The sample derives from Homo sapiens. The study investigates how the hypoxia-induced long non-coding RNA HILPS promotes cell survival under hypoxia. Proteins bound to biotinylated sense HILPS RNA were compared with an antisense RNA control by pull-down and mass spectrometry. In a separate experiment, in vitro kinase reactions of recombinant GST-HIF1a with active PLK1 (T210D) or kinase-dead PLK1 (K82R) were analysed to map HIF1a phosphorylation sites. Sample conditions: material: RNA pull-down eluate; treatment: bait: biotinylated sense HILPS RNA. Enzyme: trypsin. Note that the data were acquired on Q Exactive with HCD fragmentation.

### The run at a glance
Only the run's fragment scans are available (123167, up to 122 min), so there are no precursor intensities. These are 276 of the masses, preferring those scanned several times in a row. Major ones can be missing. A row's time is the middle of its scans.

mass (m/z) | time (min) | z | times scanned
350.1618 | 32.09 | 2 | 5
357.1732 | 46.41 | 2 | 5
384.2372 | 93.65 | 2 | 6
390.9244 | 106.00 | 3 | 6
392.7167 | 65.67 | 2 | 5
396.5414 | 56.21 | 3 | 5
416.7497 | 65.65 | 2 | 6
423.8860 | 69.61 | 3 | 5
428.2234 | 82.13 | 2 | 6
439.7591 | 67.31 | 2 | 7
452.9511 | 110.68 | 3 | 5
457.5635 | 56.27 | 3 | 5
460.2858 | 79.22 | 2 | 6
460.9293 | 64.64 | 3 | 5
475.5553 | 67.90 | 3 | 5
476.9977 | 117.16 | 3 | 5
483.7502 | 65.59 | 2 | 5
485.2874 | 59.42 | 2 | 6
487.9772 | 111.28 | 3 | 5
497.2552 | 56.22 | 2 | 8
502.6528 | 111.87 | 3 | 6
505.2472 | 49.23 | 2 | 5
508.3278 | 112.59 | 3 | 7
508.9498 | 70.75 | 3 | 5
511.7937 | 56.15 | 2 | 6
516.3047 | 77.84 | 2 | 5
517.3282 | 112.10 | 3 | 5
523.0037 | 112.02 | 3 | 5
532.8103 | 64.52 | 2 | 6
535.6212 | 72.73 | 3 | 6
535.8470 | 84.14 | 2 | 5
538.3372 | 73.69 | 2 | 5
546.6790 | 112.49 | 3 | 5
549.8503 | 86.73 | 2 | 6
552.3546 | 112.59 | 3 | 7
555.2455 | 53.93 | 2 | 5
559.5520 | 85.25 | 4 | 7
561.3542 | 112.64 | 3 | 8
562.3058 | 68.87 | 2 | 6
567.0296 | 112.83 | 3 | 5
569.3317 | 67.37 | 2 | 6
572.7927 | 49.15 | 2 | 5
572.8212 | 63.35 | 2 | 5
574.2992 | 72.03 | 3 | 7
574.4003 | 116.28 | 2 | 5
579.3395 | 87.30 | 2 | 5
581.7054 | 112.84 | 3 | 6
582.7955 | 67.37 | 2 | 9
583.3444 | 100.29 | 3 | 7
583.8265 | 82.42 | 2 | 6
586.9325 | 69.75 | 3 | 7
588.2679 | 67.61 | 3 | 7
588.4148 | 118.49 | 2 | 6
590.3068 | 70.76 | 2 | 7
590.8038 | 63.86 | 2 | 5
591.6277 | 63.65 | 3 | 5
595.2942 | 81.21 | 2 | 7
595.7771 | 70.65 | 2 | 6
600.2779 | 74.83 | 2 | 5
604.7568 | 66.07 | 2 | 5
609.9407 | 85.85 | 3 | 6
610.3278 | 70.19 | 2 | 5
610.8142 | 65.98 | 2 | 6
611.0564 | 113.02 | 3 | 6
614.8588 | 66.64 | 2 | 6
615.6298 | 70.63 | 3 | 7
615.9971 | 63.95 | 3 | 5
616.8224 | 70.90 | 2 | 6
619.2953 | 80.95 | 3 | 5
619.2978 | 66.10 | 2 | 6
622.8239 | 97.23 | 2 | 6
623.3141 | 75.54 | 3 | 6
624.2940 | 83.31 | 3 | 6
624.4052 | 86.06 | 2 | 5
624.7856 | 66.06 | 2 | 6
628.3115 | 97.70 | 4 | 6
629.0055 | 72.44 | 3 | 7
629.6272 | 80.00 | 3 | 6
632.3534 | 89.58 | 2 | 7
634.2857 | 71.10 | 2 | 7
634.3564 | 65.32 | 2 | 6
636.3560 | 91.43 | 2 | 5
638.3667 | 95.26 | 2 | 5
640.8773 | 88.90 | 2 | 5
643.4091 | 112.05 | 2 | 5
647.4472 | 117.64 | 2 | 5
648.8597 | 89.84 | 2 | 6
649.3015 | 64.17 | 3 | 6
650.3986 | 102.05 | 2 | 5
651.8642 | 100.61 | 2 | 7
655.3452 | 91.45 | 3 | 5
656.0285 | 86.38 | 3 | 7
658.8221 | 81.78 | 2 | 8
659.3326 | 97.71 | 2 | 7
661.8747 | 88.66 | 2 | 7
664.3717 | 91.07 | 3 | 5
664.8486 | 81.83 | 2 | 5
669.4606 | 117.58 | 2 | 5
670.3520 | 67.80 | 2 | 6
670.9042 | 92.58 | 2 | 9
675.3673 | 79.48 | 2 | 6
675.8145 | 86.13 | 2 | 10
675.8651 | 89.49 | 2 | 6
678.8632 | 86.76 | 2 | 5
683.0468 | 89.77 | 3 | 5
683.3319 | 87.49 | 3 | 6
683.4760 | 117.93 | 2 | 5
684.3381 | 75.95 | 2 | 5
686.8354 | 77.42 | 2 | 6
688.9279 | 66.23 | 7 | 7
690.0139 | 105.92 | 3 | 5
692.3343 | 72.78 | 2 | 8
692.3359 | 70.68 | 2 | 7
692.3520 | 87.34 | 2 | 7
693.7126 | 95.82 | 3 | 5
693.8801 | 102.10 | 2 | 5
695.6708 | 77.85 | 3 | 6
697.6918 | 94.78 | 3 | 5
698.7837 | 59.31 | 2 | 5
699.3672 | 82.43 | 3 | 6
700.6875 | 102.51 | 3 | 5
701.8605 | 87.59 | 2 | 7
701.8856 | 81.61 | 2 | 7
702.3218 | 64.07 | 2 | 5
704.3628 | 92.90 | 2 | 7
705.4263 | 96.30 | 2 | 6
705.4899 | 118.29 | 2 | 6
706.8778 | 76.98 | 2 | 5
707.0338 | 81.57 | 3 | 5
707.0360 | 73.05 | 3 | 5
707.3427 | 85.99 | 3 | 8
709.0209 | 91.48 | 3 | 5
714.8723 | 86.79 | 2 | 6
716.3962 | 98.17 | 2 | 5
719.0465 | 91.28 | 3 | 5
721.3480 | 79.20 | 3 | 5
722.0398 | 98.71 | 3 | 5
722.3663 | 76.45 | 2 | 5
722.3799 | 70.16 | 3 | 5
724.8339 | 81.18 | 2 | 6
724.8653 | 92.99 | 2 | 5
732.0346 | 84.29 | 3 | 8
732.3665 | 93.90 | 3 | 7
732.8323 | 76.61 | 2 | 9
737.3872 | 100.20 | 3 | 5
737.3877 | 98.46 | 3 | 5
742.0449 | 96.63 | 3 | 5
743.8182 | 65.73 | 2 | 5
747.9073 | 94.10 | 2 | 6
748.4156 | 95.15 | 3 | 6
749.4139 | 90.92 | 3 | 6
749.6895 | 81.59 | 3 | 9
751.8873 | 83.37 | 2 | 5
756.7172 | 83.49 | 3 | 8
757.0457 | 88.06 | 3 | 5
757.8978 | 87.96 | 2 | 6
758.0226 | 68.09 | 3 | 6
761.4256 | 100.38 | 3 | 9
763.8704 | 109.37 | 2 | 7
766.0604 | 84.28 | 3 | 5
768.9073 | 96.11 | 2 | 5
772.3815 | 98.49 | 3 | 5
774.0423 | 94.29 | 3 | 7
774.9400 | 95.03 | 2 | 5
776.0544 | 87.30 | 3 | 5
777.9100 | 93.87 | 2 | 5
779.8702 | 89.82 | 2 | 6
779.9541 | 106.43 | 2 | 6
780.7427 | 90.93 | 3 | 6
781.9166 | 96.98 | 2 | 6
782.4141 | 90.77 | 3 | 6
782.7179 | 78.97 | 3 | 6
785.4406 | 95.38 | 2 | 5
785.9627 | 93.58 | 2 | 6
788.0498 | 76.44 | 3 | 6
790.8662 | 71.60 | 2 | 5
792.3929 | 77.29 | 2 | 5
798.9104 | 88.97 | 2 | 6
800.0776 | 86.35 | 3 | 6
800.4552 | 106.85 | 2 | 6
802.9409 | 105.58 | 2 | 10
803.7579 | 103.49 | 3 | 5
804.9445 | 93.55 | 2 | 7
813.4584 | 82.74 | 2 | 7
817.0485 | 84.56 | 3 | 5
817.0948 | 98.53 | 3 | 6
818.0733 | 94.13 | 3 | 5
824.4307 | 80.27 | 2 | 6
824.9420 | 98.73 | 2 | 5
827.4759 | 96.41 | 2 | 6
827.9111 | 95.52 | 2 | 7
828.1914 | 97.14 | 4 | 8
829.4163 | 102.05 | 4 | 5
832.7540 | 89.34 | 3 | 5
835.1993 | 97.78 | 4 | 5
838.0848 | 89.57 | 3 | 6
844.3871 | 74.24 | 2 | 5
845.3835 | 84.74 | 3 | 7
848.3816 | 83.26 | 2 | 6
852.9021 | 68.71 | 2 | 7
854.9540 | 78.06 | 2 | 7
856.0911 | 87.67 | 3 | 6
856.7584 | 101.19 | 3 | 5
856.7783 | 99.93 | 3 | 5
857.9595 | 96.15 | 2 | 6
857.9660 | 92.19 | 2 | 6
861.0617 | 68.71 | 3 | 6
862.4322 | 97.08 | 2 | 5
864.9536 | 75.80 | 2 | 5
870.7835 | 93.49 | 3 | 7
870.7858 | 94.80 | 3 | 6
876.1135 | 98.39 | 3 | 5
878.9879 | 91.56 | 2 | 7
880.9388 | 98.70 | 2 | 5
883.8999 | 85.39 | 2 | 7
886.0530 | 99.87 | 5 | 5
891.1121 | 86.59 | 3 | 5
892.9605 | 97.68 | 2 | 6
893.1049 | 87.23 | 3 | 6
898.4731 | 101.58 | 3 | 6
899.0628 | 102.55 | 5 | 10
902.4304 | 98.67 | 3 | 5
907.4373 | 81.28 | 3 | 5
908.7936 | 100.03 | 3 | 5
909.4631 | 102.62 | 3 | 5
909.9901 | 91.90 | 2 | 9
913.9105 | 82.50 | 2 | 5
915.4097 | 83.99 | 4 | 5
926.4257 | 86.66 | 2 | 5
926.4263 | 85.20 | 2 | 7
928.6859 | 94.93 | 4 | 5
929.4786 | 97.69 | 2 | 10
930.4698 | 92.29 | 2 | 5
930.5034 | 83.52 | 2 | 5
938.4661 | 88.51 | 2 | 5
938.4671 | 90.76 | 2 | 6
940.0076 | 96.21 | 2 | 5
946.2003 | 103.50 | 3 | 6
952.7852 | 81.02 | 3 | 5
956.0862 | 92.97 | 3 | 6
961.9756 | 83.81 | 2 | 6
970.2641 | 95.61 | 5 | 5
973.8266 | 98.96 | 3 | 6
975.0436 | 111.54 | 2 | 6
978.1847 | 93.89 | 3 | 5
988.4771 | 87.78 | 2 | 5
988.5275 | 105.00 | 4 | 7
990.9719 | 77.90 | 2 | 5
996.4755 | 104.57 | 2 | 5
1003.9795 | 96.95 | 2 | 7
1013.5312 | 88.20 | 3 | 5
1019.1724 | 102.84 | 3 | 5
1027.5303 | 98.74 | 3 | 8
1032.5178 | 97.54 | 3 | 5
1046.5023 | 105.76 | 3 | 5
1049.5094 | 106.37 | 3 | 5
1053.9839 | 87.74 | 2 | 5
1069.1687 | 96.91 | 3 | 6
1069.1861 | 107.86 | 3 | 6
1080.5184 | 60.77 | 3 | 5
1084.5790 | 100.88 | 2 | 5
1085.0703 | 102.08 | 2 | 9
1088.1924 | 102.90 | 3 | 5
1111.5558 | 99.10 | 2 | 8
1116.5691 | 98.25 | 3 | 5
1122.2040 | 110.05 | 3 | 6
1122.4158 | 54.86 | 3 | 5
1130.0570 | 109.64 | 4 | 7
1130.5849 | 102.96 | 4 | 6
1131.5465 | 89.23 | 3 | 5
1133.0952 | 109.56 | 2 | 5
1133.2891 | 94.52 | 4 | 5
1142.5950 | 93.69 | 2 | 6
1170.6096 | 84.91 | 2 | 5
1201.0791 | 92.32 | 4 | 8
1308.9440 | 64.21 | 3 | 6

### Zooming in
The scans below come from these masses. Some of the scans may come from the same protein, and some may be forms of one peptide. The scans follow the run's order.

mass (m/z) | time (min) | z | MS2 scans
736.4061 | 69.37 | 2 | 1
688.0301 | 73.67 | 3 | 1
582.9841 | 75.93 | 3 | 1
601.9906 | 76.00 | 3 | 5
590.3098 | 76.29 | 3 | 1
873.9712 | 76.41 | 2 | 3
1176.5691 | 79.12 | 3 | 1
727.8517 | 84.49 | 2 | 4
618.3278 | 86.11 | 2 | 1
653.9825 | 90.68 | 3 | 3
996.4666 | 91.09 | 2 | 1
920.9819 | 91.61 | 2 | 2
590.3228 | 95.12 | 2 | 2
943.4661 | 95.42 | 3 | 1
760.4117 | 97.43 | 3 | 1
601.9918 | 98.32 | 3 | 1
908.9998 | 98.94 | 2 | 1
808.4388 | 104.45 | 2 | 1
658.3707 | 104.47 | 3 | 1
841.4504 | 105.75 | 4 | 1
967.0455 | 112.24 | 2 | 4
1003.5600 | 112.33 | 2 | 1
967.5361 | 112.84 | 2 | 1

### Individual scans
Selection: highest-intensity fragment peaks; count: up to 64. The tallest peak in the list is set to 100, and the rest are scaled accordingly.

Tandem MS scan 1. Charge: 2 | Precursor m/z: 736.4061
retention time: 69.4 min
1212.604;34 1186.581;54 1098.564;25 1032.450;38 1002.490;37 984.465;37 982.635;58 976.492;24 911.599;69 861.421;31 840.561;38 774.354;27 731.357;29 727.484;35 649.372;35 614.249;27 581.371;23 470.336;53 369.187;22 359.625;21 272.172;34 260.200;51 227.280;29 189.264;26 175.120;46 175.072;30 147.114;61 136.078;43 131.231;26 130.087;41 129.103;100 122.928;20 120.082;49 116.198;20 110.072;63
Potential peptides: {"SSADEAALKEPIIK": "near certain"}
Identified fragments:
y(1)-H2O: 129.103
y(1)-NH3: 130.087
y(1): 147.114
b(2): 175.072
y(2): 260.200
y(4): 470.336
y(5)-H2O: 581.371
b(7)-H2O: 614.249
y(12) 2+: 649.372
y(6): 727.484
y(7): 840.561
y(8): 911.599
y(9): 982.635
b(10)-H2O: 984.465
b(10): 1002.490
b(12): 1212.604

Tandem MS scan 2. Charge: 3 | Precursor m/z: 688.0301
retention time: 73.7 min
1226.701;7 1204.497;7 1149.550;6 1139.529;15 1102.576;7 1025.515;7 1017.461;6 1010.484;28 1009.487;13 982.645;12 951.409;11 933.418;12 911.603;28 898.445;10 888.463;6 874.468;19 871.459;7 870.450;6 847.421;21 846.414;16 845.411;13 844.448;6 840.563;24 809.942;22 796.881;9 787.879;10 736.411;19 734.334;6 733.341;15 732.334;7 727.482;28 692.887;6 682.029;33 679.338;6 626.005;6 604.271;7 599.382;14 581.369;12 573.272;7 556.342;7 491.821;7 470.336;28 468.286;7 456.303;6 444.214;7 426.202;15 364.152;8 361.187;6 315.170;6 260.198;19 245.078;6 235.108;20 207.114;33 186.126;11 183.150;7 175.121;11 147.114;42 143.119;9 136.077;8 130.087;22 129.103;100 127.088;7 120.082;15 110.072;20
Compared with scan 1, this peptide measures about 590.27 Da heavier. The peaks in common include scan 1's y(1), y(2), y(4), y(6), y(7), y(8) and y(9).
Potential peptides: {"EGKQ(+0.98)FSSADEAALKEPIIK": "near certain"}
Identified fragments:
imm(F): 120.082
y(1)-H2O: 129.103
y(1)-NH3: 130.087
y(1): 147.114
internal GK: 186.126
internal FS-CO: 207.114
internal FS: 235.108
internal DE: 245.078
y(2): 260.198
b(3): 315.170
internal Q(+0.98)FS: 364.152
b(4)-H2O: 426.202
b(4): 444.214
y(8) 2+: 456.303
internal LKEP: 468.286
y(4): 470.336
y(9) 2+: 491.821
y(10) 2+: 556.342
b(5)-H2O: 573.272
y(5)-H2O: 581.369
y(5): 599.382
precursor-H2O 3+: 682.029
y(13) 2+: 692.887
y(6): 727.482
y(14) 2+: 736.411
b(15)-H2O 2+: 787.879
b(15) 2+: 796.881
y(15) 2+: 809.942
y(7): 840.563
b(16) 2+: 845.411
y(16) 2+: 874.468
y(8): 911.603
b(9)-H2O: 933.418
b(9): 951.409
y(9): 982.645
y(11): 1226.701

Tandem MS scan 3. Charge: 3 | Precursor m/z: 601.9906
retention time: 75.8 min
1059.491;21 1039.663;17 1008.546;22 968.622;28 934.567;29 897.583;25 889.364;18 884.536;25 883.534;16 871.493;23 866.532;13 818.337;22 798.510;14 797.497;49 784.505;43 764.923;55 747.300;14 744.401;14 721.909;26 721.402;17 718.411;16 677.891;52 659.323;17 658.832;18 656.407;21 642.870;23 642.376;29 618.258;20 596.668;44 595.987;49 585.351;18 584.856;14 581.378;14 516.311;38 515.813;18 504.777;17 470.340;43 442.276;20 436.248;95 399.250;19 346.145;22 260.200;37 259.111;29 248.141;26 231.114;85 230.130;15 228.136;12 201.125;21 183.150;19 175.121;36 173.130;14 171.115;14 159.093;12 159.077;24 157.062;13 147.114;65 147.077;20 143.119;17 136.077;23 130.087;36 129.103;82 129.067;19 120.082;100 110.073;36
Against scan 1, the neutral mass is about 332.15 Da heavier. The peaks in common include scan 1's y(1), y(2) and y(4).
Potential peptides: {"QFSSADEAALKE(+57.02)PIIK": "likely", "QFSSADEAALK(+57.02)EPIIK": "long shot"}
Identified fragments, taking the likeliest candidate:
imm(F): 120.082
y(1)-H2O: 129.103
y(1)-NH3: 130.087
y(1): 147.114
internal SA: 159.077
a(2): 248.141
b(2)-NH3: 259.111
y(2): 260.200
b(3)-NH3: 346.145
y(4): 470.340
y(10) 2+: 584.856
precursor-H2O 3+: 595.987
b(6)-H2O: 618.258
y(11) 2+: 642.376
y(5): 656.407
y(12) 2+: 677.891
y(13) 2+: 721.402
y(13) 2+ isotope: 721.909
b(7)-H2O: 747.300
y(14) 2+: 764.923
y(6): 784.505
b(8)-H2O: 818.337
b(9)-H2O: 889.364
y(7): 897.583
y(8): 968.622
y(9): 1039.663

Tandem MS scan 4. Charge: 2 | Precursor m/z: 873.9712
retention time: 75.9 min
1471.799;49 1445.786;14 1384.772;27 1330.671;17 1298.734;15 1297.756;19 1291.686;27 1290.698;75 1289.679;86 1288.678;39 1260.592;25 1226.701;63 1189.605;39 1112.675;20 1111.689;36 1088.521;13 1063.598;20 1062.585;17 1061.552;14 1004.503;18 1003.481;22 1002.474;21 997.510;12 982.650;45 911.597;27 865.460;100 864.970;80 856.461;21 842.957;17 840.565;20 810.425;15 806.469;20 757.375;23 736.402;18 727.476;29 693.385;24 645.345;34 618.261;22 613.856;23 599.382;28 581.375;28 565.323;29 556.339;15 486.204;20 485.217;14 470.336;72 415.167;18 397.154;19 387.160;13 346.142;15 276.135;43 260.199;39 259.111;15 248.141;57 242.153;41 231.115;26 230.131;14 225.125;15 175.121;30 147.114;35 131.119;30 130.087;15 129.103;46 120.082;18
Relative to scan 1, this peptide measures about 275.13 Da heavier. The peaks in common include that scan's y(1), y(2), y(4), y(6), y(7) and y(8).
Potential peptides: {"QFSSADEAALKEPIIK": "near certain"}
Identified fragments:
imm(F): 120.082
y(1)-H2O: 129.103
y(1)-NH3: 130.087
y(1): 147.114
a(2): 248.141
b(2)-NH3: 259.111
y(2): 260.199
b(2): 276.135
b(3)-NH3: 346.142
y(4): 470.336
y(10) 2+: 556.339
y(5)-H2O: 581.375
y(5): 599.382
y(11) 2+: 613.856
b(6)-H2O: 618.261
y(6): 727.476
y(14) 2+: 736.402
y(7): 840.565
precursor-H2O 2+: 864.970
precursor-NH3 2+: 865.460
y(8): 911.597
y(10): 1111.689
y(11): 1226.701
b(12)-NH3: 1260.592
y(12): 1297.756
y(13): 1384.772
y(14): 1471.799
Further peaks fit a co-eluting peptide: IQAGEIGEMKDGVPEGAQLQGPVHR, 3+, precursor 872.78. Ions: y(1) 175.121, b(2) 242.153, y(5) 565.323, y(6) 693.385, y(7) 806.469, y(10) 1062.585, y(12) 1288.678

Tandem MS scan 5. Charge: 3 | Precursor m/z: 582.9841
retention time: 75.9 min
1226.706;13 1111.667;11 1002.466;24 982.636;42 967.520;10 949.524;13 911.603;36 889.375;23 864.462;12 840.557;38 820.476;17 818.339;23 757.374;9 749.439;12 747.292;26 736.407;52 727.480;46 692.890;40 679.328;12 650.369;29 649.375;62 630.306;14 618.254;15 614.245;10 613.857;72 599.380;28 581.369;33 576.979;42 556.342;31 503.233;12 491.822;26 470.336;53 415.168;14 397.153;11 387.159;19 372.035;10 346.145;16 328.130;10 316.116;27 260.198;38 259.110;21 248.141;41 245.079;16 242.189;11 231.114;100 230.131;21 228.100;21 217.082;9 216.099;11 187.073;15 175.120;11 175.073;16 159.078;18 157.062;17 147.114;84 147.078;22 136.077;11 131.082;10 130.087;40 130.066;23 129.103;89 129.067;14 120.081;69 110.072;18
The same neutral mass as scan 4, at another charge and at about the same time. Shared peaks include scan 4's y(5), y(6), y(7), y(8), y(10) 2+, y(11), y(11) 2+ and y(14) 2+.
Potential peptides: {"QFSSADEAALKEPIIK": "near certain"}
Identified fragments:
imm(F): 120.081
y(1)-H2O: 129.103
y(1)-NH3: 130.087
internal SA-CO: 131.082
internal SS-CO: 147.078
y(1): 147.114
internal SS-H2O: 157.062
internal SA: 159.078
internal SS: 175.073
internal AD: 187.073
internal DE-CO: 217.082
y(2)-H2O: 242.189
internal DE: 245.079
a(2): 248.141
b(2)-NH3: 259.110
y(2): 260.198
internal ADE: 316.116
b(3)-NH3: 346.145
y(4): 470.336
y(9) 2+: 491.822
b(5)-H2O: 503.233
y(10) 2+: 556.342
precursor-H2O 3+: 576.979
y(5)-H2O: 581.369
y(5): 599.380
y(11) 2+: 613.857
b(6)-H2O: 618.254
b(12)-H2O 2+: 630.306
y(12) 2+: 649.375
y(13) 2+: 692.890
y(6): 727.480
y(14) 2+: 736.407
b(7)-H2O: 747.292
b(8)-H2O: 818.339
y(7): 840.557
b(9)-H2O: 889.375
y(8): 911.603
y(9): 982.636
b(10)-H2O: 1002.466
y(11): 1226.706

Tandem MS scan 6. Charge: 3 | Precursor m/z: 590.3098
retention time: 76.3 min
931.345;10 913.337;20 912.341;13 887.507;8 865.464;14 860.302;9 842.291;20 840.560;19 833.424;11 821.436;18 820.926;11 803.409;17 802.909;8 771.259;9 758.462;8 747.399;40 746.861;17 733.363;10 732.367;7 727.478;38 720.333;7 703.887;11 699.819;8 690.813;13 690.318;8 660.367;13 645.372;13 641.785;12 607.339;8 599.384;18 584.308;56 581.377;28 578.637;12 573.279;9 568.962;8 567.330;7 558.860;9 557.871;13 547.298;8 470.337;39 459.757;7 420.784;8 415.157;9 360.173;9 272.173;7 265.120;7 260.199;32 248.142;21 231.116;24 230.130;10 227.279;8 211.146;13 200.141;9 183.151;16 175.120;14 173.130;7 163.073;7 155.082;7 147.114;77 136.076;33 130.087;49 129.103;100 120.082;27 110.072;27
Against scan 5, this peptide measures about 21.98 Da heavier. Recurring here: scan 5's y(1), y(2), y(4), y(5), y(6) and y(7). Moved by the same mass, divided by the ion's charge: scan 5's y(10) 2+ to 567.330, y(12) 2+ to 660.367, y(13) 2+ to 703.887, y(14) 2+ to 747.399.
Potential peptides: {"QFSSADEAALKEPIIK plus a sodium ion in place of a proton (+21.982 Da), site not determined": "very likely"}
Identified fragments:
imm(F): 120.082
y(1)-H2O: 129.103
y(1)-NH3: 130.087
y(1): 147.114
internal PI-CO: 183.151
internal PI: 211.146
a(2): 248.142
y(2): 260.199
y(7) 2+: 420.784
y(4): 470.337
y(10) 2+: 567.330
precursor-H2O 3+: 584.308
y(5): 599.384
b(12)-NH3 2+: 641.785
y(12) 2+: 660.367
b(13)-NH3 2+: 690.318
y(13) 2+: 703.887
y(6): 727.478
b(14)-NH3 2+: 746.861
y(14) 2+: 747.399
b(15)-H2O 2+: 802.909
y(7): 840.560
b(9)-NH3: 912.341

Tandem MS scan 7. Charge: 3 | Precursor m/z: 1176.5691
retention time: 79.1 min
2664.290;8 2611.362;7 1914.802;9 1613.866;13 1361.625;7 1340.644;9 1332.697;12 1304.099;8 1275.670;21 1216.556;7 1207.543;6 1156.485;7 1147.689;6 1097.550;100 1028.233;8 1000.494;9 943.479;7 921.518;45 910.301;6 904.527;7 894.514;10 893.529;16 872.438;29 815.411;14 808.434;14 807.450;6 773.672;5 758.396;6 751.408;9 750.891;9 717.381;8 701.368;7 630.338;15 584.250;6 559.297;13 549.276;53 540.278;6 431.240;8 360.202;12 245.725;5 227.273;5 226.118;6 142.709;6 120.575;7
Potential peptides: {"ESPRPLQLPGAEGPAISDGEEGGGEPGAGGGAAGAAGAGR": "very likely"}
Identified fragments:
internal PGA: 226.118
y(4): 360.202
y(5): 431.240
y(15) 2+: 549.276
y(7): 559.297
y(8): 630.338
y(9): 701.368
b(15) 2+: 750.891
y(10): 758.396
b(16) 2+: 807.450
b(7): 808.434
y(11): 815.411
y(12): 872.438
a(8): 893.529
b(8): 921.518
y(13): 943.479
y(14): 1000.494
y(15): 1097.550
b(25)-NH3 2+: 1207.543
b(12): 1275.670
y(32) 2+: 1304.099
b(13): 1332.697
y(18): 1340.644
b(16): 1613.866
y(24): 1914.802

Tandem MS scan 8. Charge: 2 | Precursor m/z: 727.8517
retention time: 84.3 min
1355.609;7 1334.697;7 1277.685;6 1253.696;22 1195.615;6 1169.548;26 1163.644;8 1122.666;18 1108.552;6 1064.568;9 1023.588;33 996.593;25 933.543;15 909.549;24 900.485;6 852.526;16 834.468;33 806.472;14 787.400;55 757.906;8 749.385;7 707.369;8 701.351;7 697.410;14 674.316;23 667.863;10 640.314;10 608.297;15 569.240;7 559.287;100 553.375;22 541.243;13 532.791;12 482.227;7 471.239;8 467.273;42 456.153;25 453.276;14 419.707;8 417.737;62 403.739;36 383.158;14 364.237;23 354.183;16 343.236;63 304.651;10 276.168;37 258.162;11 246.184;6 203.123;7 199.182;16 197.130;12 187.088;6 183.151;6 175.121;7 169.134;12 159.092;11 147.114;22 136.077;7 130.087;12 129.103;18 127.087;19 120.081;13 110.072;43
Potential peptides: {"VWD(-18.01)DGIIDPADTR": "toss-up", "VWDD(-18.01)GIIDPADTR": "toss-up"}
Identified fragments, taking the likeliest candidate:
imm(W): 159.092
y(1): 175.121
a(2): 258.162
y(2): 276.168
internal D(-18.01)DGI: 383.158
internal WD(-18.01)DG: 456.153
y(5): 559.287
y(6): 674.316
y(7): 787.400
y(8): 900.485
y(11): 1169.548

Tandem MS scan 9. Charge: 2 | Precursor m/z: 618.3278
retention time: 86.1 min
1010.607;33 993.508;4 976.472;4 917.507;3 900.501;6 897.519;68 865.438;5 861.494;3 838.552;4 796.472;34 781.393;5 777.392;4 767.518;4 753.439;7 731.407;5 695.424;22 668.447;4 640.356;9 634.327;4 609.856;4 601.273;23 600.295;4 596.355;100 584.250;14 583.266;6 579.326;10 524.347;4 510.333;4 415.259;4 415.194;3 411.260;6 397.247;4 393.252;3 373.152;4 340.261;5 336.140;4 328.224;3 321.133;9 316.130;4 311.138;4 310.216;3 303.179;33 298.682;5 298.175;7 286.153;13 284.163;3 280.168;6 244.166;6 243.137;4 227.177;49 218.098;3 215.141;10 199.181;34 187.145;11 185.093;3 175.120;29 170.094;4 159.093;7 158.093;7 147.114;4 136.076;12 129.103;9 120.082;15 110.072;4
Potential peptides: {"MGFFLSLHQR": "very likely"}
Identified fragments:
imm(H): 110.072
imm(F): 120.082
y(1)-NH3: 158.093
y(1): 175.120
y(2)-NH3: 286.153
y(2): 303.179
b(3): 336.140
y(5): 640.356
y(6): 753.439
Further peaks fit a co-eluting peptide: ILITTVPPNLR, 2+, precursor 618.89. Ions: b(2) 227.177, b(3) 340.261, y(5) 596.355, y(6) 695.424, y(7) 796.472, y(8) 897.519, y(9) 1010.607

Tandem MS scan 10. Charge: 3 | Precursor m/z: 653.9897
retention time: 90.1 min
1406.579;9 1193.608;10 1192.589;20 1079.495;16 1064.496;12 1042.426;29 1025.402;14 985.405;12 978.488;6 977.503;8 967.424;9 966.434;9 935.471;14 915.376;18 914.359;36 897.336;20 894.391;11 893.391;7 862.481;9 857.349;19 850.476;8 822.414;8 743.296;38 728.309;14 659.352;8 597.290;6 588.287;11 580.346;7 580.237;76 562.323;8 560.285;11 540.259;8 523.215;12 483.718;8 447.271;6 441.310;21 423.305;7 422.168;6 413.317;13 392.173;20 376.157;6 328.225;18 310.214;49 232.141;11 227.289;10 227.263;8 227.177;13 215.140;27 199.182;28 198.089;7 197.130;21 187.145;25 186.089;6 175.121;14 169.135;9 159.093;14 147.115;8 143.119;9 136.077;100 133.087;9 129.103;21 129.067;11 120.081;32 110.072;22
Potential peptides: {"ITLIIGGSYGAGNYGMC(+57.02)GR": "near certain"}
Identified fragments:
internal GA: 129.067
imm(Y): 136.077
y(1): 175.121
internal GAG: 186.089
a(2): 187.145
b(2)-H2O: 197.130
internal LI-CO: 199.182
b(2): 215.140
internal LI: 227.177
y(2): 232.141
b(3)-H2O: 310.214
b(3): 328.225
y(3): 392.173
a(4): 413.317
b(4): 441.310
y(4): 523.215
y(5): 580.237
y(6): 743.296
y(7): 857.349
y(8)-NH3: 897.336
y(8): 914.359
y(9): 985.405
y(10)-NH3: 1025.402
y(10): 1042.426

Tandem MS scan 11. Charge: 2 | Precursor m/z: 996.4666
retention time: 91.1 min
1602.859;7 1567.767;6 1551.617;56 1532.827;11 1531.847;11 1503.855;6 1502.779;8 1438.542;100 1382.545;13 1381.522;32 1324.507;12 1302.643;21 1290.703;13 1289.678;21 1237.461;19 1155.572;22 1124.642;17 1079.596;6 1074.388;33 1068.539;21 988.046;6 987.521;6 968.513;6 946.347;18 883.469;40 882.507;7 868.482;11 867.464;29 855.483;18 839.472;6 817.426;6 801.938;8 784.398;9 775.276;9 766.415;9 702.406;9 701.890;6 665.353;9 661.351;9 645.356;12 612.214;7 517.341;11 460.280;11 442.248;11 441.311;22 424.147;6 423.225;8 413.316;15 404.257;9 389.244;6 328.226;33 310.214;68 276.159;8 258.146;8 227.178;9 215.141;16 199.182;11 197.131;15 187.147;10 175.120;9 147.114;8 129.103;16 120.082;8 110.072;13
Against scan 10, this peptide measures about 31.97 Da heavier. The peaks in common include that scan's b(2), b(3), b(4) and y(1). Shifted by that mass: that scan's y(5) to 612.214, y(6) to 775.276, y(8) to 946.347, y(10) to 1074.388.
Potential peptides: {"ITLIIGGSYGAGNYGM(+31.99)C(+57.02)GR": "very likely"}
Identified fragments:
y(1): 175.120
a(2): 187.147
b(2)-H2O: 197.131
b(2): 215.141
b(3)-H2O: 310.214
b(3): 328.226
b(4): 441.311
y(5): 612.214
y(6): 775.276
y(8): 946.347
y(10): 1074.388
y(11): 1237.461
y(12): 1324.507
y(13): 1381.522
y(14): 1438.542
y(15): 1551.617

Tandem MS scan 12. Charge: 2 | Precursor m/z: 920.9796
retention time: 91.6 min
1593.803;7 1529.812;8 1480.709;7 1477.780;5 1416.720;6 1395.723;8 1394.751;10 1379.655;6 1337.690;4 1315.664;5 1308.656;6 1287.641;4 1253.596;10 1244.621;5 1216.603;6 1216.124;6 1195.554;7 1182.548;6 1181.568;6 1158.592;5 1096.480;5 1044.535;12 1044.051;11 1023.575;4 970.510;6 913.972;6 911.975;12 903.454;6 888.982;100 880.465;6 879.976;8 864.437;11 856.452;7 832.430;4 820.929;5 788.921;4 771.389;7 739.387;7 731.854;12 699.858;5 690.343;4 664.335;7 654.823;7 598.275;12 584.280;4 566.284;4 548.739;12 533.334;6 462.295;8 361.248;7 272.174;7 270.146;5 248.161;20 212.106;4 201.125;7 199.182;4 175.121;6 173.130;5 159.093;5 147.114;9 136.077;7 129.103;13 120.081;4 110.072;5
Potential peptides: {"ISVM(+15.99)GGEQAANVLATITK plus a sodium ion in place of a proton (+21.982 Da), site not determined": "very likely"}
Identified fragments:
y(1)-H2O: 129.103
y(1): 147.114
a(2): 173.130
b(2): 201.125
y(2): 248.161
y(3): 361.248
y(4): 462.295
y(5): 533.334
y(15)-CH4SO 2+: 739.387
y(15) 2+: 771.389
y(16)-CH4SO 2+: 788.921
y(16) 2+: 820.929
y(17) 2+: 864.437
precursor-CH4SO 2+: 888.982
precursor-H2O 2+: 911.975
b(11): 1096.480
b(12): 1195.554
b(13): 1308.656
b(14)-CH4SO: 1315.664
y(13): 1337.690
b(14): 1379.655
y(14): 1394.751
b(15)-CH4SO: 1416.720
y(15)-CH4SO: 1477.780
b(15): 1480.709
b(16)-CH4SO: 1529.812
b(16): 1593.803

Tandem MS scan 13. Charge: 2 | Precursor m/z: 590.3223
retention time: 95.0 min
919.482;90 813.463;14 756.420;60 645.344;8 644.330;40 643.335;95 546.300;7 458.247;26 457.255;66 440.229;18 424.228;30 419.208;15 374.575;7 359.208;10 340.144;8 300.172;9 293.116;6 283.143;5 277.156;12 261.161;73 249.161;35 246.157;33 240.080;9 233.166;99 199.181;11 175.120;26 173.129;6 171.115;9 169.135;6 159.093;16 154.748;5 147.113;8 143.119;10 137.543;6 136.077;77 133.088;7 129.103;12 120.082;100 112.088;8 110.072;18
Potential peptides: {"FLYIWPNAR": "near certain"}
Identified fragments:
imm(R-NH3): 112.088
imm(F): 120.082
imm(Y): 136.077
imm(W): 159.093
y(1): 175.120
a(2): 233.166
y(2): 246.157
internal LY-CO: 249.161
b(2): 261.161
internal LY: 277.156
internal PNA: 283.143
internal IW: 300.172
b(3): 424.228
y(4)-NH3: 440.229
y(4): 457.255
y(5): 643.335
y(6): 756.420
y(7): 919.482

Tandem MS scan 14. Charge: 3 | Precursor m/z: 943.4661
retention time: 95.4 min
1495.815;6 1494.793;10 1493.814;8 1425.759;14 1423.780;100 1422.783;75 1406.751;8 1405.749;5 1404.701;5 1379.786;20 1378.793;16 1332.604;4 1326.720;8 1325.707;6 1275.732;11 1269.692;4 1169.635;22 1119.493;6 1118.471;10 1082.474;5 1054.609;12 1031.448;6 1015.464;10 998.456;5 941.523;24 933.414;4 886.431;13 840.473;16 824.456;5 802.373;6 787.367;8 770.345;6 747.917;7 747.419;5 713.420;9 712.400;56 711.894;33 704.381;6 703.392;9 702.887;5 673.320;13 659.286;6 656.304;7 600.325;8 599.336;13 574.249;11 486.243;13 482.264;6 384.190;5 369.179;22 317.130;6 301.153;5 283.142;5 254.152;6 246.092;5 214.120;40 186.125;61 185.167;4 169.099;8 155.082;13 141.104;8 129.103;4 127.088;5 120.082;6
Potential peptides: no peptide assigned

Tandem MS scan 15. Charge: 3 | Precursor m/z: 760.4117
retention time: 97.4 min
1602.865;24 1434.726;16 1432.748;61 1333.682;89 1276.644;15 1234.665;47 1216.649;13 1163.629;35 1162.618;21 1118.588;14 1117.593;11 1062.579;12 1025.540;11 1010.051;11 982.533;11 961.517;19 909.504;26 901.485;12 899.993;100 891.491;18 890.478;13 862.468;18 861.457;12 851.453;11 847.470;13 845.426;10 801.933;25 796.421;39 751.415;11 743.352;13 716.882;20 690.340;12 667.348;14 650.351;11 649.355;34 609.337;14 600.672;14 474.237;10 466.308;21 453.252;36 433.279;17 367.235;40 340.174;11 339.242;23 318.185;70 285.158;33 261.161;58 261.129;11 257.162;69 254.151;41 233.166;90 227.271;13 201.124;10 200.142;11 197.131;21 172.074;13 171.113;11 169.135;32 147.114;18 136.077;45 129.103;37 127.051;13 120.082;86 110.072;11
Potential peptides: {"IFGYPVGIVGNN(-17.03)GVLFSESAKK": "toss-up", "IFGYPVGIVGN(-17.03)NGVLFSESAKK": "long shot"}
Identified fragments, taking the likeliest candidate:
imm(F): 120.082
y(1)-H2O: 129.103
imm(Y): 136.077
y(1): 147.114
internal PV-CO: 169.135
internal GI: 171.113
internal GN: 172.074
internal PV: 197.131
internal AK: 200.142
a(2): 233.166
internal PVG: 254.151
b(2): 261.161
b(3): 318.185
internal PVGI: 367.235
y(4): 433.279
internal PVGIV: 466.308
y(6): 649.355
y(13) 2+: 667.348
y(14) 2+: 716.882
y(7): 796.421
y(16) 2+: 801.933
b(8): 847.470
y(17) 2+: 851.453
y(8)-H2O: 891.491
y(18) 2+: 899.993
y(8): 909.504
y(20) 2+: 1010.051
b(11): 1117.593
b(11) isotope: 1118.588
y(11): 1162.618
y(12): 1276.644
y(13): 1333.682
y(14): 1432.748
y(16): 1602.865

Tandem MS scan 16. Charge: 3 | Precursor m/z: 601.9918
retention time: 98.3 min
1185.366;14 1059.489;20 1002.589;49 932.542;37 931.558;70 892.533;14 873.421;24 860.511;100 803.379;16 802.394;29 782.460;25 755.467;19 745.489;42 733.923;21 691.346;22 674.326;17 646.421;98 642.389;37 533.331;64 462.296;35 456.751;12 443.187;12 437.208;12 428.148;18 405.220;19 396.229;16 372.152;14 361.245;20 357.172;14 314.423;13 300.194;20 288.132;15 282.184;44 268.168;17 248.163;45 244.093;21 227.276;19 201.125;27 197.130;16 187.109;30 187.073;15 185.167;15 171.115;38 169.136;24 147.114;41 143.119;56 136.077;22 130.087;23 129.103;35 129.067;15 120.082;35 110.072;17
Compared with scan 12, this peptide measures about 36.99 Da lighter. Recurring here: that scan's b(2), y(1), y(2), y(3), y(4) and y(5). Moved by the same mass: that scan's b(11) to 1059.489.
Potential peptides: {"ISVMGGEQAAN(+0.98)VLATITK": "near certain"}
Identified fragments:
y(1)-H2O: 129.103
y(1)-NH3: 130.087
y(1): 147.114
internal GE: 187.073
internal SV: 187.109
b(2): 201.125
internal GGE: 244.093
y(2): 248.163
b(3)-H2O: 282.184
b(3): 300.194
y(3): 361.245
internal GGEQ: 372.152
y(4): 462.296
y(5): 533.331
y(6): 646.421
b(7): 674.326
y(7): 745.489
b(8): 802.394
y(8): 860.511
b(9): 873.421
y(9): 931.558
y(10): 1002.589
b(11): 1059.489

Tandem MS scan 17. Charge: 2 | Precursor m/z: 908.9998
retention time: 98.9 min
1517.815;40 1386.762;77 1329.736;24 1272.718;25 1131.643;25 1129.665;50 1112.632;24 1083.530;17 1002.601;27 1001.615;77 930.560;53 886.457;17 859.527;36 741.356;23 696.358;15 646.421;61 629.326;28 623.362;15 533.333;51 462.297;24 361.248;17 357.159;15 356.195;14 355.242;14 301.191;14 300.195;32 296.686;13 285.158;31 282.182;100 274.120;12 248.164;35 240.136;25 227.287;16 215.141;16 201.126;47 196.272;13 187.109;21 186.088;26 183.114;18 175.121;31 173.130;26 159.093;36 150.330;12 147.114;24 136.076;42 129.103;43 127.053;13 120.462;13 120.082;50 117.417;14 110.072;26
Compared with scan 16, the neutral mass is about 13.03 Da heavier. Recurring here: that scan's b(2), b(3), y(1), y(2), y(3), y(4), y(5) and y(6).
Potential peptides: {"ISVMGGE(+14.02)QAANVLATITK": "very likely"}
Identified fragments:
y(1)-H2O: 129.103
y(1): 147.114
a(2): 173.130
b(2)-H2O: 183.114
internal AN: 186.088
internal SV: 187.109
b(2): 201.126
internal TI: 215.141
y(2): 248.164
b(3)-H2O: 282.182
internal ANV: 285.158
b(3): 300.195
internal AANV: 356.195
y(3): 361.248
y(4): 462.297
y(5): 533.333
y(6): 646.421
y(8): 859.527
y(9): 930.560
y(10): 1001.615
y(11)-NH3: 1112.632
y(11): 1129.665
y(12): 1272.718
y(13): 1329.736
y(14): 1386.762
y(15): 1517.815

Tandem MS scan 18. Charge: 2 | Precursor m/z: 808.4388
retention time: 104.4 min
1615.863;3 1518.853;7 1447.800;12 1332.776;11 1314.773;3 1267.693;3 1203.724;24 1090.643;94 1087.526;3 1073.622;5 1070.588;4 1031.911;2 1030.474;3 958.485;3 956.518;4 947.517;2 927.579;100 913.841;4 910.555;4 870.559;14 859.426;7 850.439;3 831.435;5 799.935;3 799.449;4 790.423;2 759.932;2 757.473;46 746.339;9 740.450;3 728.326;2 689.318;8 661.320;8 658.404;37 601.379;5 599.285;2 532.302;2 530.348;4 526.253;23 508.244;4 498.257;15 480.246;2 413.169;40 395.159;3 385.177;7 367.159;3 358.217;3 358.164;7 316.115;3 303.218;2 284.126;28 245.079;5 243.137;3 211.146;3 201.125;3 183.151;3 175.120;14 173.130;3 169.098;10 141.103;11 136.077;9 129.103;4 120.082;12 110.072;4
Potential peptides: {"PADELYGIVGANLKR": "very likely"}
Identified fragments:
imm(Y): 136.077
a(2): 141.103
b(2): 169.098
y(1): 175.120
internal EL: 243.137
internal DE: 245.079
b(3): 284.126
y(2): 303.218
internal ADE: 316.115
internal DEL: 358.164
a(4): 385.177
b(4)-H2O: 395.159
b(4): 413.169
a(5): 498.257
b(5)-H2O: 508.244
b(5): 526.253
y(4): 530.348
y(5): 601.379
y(6): 658.404
a(6): 661.320
b(6): 689.318
b(7)-H2O: 728.326
y(7)-NH3: 740.450
b(7): 746.339
y(7): 757.473
precursor-H2O 2+: 799.449
precursor-NH3 2+: 799.935
a(8): 831.435
b(8): 859.426
y(8): 870.559
y(9)-NH3: 910.555
y(9): 927.579
y(10)-NH3: 1073.622
y(10): 1090.643
y(11): 1203.724
y(12)-H2O: 1314.773
y(12): 1332.776
y(13): 1447.800

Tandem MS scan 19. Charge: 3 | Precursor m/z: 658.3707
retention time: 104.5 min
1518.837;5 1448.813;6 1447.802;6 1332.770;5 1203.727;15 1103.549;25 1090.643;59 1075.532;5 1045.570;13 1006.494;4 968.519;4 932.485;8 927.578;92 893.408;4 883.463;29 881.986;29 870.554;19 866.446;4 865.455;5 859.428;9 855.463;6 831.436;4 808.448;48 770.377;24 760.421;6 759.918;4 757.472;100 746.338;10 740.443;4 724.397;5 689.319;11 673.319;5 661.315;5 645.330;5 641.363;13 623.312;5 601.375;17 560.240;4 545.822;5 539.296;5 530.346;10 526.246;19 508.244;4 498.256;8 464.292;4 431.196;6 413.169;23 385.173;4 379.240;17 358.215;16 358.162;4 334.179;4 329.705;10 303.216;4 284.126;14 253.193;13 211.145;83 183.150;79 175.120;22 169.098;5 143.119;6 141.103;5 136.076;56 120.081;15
Compared with scan 18, this peptide measures about 357.23 Da heavier. Shared peaks include scan 18's y(4), y(7), y(8), y(9), y(10), y(11), y(12) and y(13). Shifted by that mass: that scan's b(5) to 883.463 (b(8) here), b(7) to 1103.549 (b(10) here).
Potential peptides: {"PLFPADELYGIVGANLKR": "near certain"}
Identified fragments:
imm(F): 120.081
imm(Y): 136.076
internal PA-CO: 141.103
internal PA: 169.098
y(1): 175.120
a(2): 183.150
b(2): 211.145
internal PAD: 284.126
y(2): 303.216
y(6) 2+: 329.705
internal LYG: 334.179
internal DEL: 358.162
b(3): 358.215
y(7) 2+: 379.240
internal PADE: 413.169
internal FPAD: 431.196
y(9) 2+: 464.292
y(4): 530.346
y(10) 2+: 545.822
internal PADELY: 689.319
y(13) 2+: 724.397
y(7)-NH3: 740.443
y(7): 757.472
y(14) 2+: 759.918
y(14) 2+ isotope: 760.421
b(7): 770.377
y(15) 2+: 808.448
a(8): 855.463
b(8)-H2O: 865.455
y(8): 870.554
y(16) 2+: 881.986
b(8): 883.463
y(9): 927.578
y(10): 1090.643
b(10): 1103.549
y(11): 1203.727
y(12): 1332.770
y(13): 1447.802
y(13) isotope: 1448.813
y(14): 1518.837

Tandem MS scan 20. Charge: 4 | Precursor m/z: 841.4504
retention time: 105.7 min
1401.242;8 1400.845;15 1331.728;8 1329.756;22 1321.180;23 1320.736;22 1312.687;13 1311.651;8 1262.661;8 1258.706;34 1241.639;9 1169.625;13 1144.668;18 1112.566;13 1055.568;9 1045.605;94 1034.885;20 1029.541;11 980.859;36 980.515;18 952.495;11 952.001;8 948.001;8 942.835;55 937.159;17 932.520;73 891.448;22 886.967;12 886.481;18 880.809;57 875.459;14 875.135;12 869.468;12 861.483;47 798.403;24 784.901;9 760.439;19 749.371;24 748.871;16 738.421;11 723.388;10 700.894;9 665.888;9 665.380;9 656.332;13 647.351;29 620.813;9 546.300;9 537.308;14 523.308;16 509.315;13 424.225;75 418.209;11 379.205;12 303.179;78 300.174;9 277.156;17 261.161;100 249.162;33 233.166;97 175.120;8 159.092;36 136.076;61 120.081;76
Compared with scan 13, the neutral mass is about 2183.14 Da heavier. Recurring here: that scan's b(2), b(3) and y(1).
Potential peptides: {"FLYIWPNARISVMGGEQAANVLATITKDQR": "near certain"}
Identified fragments:
imm(F): 120.081
imm(Y): 136.076
imm(W): 159.092
y(1): 175.120
a(2): 233.166
internal LY-CO: 249.162
b(2): 261.161
internal LY: 277.156
internal IW: 300.174
y(2): 303.179
y(3): 418.209
b(3): 424.225
a(4): 509.315
y(9) 2+: 523.308
b(4): 537.308
y(4): 546.300
y(5): 647.351
y(12) 2+: 665.380
y(12) 2+ isotope: 665.888
y(13) 2+: 700.894
b(5): 723.388
y(6): 760.439
y(7): 861.483
y(25) 3+: 880.809
y(17) 2+: 886.481
y(8): 932.520
y(26) 3+: 942.835
y(18) 2+: 952.001
y(18) 2+ isotope: 952.495
y(27) 3+: 980.515
y(28) 3+: 1034.885
y(9): 1045.605
y(10): 1144.668
y(11): 1258.706
y(12): 1329.756

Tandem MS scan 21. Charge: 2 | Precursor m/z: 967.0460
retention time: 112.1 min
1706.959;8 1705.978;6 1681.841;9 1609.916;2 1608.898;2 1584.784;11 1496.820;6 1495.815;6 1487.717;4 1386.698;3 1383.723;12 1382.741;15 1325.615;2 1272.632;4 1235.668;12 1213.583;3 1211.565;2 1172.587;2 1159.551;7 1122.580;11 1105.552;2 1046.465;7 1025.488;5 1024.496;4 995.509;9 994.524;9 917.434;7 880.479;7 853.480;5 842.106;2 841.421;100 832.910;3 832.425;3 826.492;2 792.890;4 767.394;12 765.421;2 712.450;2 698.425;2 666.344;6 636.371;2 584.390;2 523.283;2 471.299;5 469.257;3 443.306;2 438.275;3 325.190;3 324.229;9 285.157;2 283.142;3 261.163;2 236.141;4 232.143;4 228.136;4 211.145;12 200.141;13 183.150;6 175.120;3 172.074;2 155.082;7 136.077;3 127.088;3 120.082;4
Potential peptides: {"NIPLLFLQNITGFMVGR": "near certain"}
Identified fragments:
imm(F): 120.082
y(1): 175.120
a(2): 200.141
b(2): 228.136
y(2): 232.143
internal IPL: 324.229
b(3): 325.190
b(4): 438.275
internal PLLF: 471.299
internal PLLFL: 584.390
y(6): 666.344
b(6): 698.425
internal PLLFLQ: 712.450
y(7): 767.394
y(15) 2+: 853.480
y(8): 880.479
y(9): 994.524
y(10)-NH3: 1105.552
y(10): 1122.580
y(11): 1235.668
y(12): 1382.741
y(13): 1495.815
y(13) isotope: 1496.820
y(14): 1608.898

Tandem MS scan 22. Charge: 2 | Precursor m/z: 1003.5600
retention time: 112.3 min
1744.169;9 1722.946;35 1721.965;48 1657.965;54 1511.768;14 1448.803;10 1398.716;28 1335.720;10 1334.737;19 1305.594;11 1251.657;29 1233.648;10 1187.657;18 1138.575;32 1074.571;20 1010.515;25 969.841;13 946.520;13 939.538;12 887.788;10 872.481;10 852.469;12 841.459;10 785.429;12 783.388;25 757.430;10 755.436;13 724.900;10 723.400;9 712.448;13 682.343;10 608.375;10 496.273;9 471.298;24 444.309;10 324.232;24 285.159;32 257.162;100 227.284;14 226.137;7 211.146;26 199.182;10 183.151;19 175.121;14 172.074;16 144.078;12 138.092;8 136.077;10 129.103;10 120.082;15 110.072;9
Potential peptides: {"(+57.02)-NIPLLFLQNITGFM(+15.99)VGR": "likely"}
Identified fragments:
imm(F): 120.082
a(1): 144.078
b(1): 172.074
y(1): 175.121
internal IP-CO: 183.151
internal IP: 211.146
a(2): 257.162
b(2): 285.159
internal IPL: 324.232
internal PLLF: 471.298
b(5): 608.375
y(6): 682.343
internal PLLFLQ: 712.448
b(6): 755.436
y(7): 783.388
y(15)-H2O 2+: 852.469
y(9)-CH4SO: 946.520
y(9): 1010.515
y(10)-CH4SO: 1074.571
y(10): 1138.575
y(11)-CH4SO: 1187.657
y(11)-H2O: 1233.648
y(11): 1251.657
y(12)-CH4SO: 1334.737
y(12): 1398.716
y(15)-CH4SO: 1657.965
y(15): 1721.965

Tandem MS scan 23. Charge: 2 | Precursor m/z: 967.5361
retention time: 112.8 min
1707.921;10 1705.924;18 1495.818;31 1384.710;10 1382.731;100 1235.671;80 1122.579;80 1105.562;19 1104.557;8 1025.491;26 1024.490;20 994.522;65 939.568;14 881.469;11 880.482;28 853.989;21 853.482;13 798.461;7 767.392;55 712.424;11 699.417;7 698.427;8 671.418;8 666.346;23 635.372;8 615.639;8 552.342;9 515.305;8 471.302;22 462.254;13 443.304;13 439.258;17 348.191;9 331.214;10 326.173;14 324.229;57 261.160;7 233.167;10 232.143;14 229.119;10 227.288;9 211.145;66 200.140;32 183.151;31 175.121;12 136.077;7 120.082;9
Compared with scan 21, the neutral mass is about 0.98 Da heavier. The peaks in common include scan 21's y(7), y(8), y(9), y(10), y(11), y(12), y(13) and y(15) 2+. Moved by the same mass: that scan's b(2) to 229.119, b(3) to 326.173, b(4) to 439.258, b(6) to 699.417.
Potential peptides: {"N(+0.98)IPLLFLQNITGFMVGR": "near certain"}
Identified fragments:
imm(F): 120.082
y(1): 175.121
internal IP-CO: 183.151
internal IP: 211.145
b(2): 229.119
y(2): 232.143
internal LF-CO: 233.167
internal LF: 261.160
internal IPL: 324.229
b(3): 326.173
y(3): 331.214
b(4): 439.258
y(4): 462.254
internal PLLF: 471.302
b(5): 552.342
y(6): 666.346
a(6): 671.418
b(6): 699.417
y(7): 767.392
y(15) 2+: 853.482
y(15) 2+ isotope: 853.989
y(8): 880.482
y(9): 994.522
y(10)-H2O: 1104.557
y(10)-NH3: 1105.562
y(10): 1122.579
y(11): 1235.671
y(12): 1382.731
y(13): 1495.818

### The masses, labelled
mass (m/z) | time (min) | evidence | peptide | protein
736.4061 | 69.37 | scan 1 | SSADEAALKEPIIK | MCCC2
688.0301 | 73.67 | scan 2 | EGKQ(+0.98)FSSADEAALKEPIIK | MCCC2
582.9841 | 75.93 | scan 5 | QFSSADEAALKEPIIK | MCCC2
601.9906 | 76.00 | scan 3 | QFSSADEAALKE(+57.02)PIIK (site uncertain) | MCCC2
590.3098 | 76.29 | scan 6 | QFSSADEAALKEPIIK with a sodium ion in place of a proton (+21.982 Da); the site is not settled | MCCC2
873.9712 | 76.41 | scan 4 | QFSSADEAALKEPIIK | MCCC2
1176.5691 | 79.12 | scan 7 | ESPRPLQLPGAEGPAISDGEEGGGEPGAGGGAAGAAGAGR | LARP1
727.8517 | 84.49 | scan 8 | VWD(-18.01)DGIIDPADTR (site uncertain) | MCCC2
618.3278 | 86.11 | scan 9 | MGFFLSLHQR | AAR2
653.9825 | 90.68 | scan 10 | ITLIIGGSYGAGNYGMC(+57.02)GR | MCCC2
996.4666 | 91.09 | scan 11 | ITLIIGGSYGAGNYGM(+31.99)C(+57.02)GR | MCCC2
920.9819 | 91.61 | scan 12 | ISVM(+15.99)GGEQAANVLATITK and a sodium ion in place of a proton (+21.982 Da), position not fixed by the fragments | MCCC2
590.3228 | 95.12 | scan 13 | FLYIWPNAR | MCCC2
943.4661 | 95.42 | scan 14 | unknown | -
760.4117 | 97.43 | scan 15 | IFGYPVGIVGNN(-17.03)GVLFSESAKK (only a guess) | MCCC2, if the peptide is right
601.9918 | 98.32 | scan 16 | ISVMGGEQAAN(+0.98)VLATITK | MCCC2
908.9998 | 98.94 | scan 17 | ISVMGGE(+14.02)QAANVLATITK | MCCC2
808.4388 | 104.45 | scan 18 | PADELYGIVGANLKR | MCCC2
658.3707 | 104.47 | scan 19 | PLFPADELYGIVGANLKR | MCCC2
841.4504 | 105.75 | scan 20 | FLYIWPNARISVMGGEQAANVLATITKDQR | MCCC2
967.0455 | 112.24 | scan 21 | NIPLLFLQNITGFMVGR | MCCC2
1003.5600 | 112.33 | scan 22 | (+57.02)-NIPLLFLQNITGFM(+15.99)VGR (uncertain) | MCCC2, if the peptide is right
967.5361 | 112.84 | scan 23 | N(+0.98)IPLLFLQNITGFMVGR | MCCC2

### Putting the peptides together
- Scans 1, 2, 3, 4, 5, 6, 8, 10, 11, 12, 13, 16, 17, 18, 19, 20, 21 and 23: 11 peptides of Methylcrotonoyl-CoA carboxylase beta chain, mitochondrial (MCCC2, Q9HCC0). These scans cover residues 310-327, 395-411, 437-455, 461-490, 493-511 and 526-538 of its 563 residues. Scans 15 and 22 may belong here too.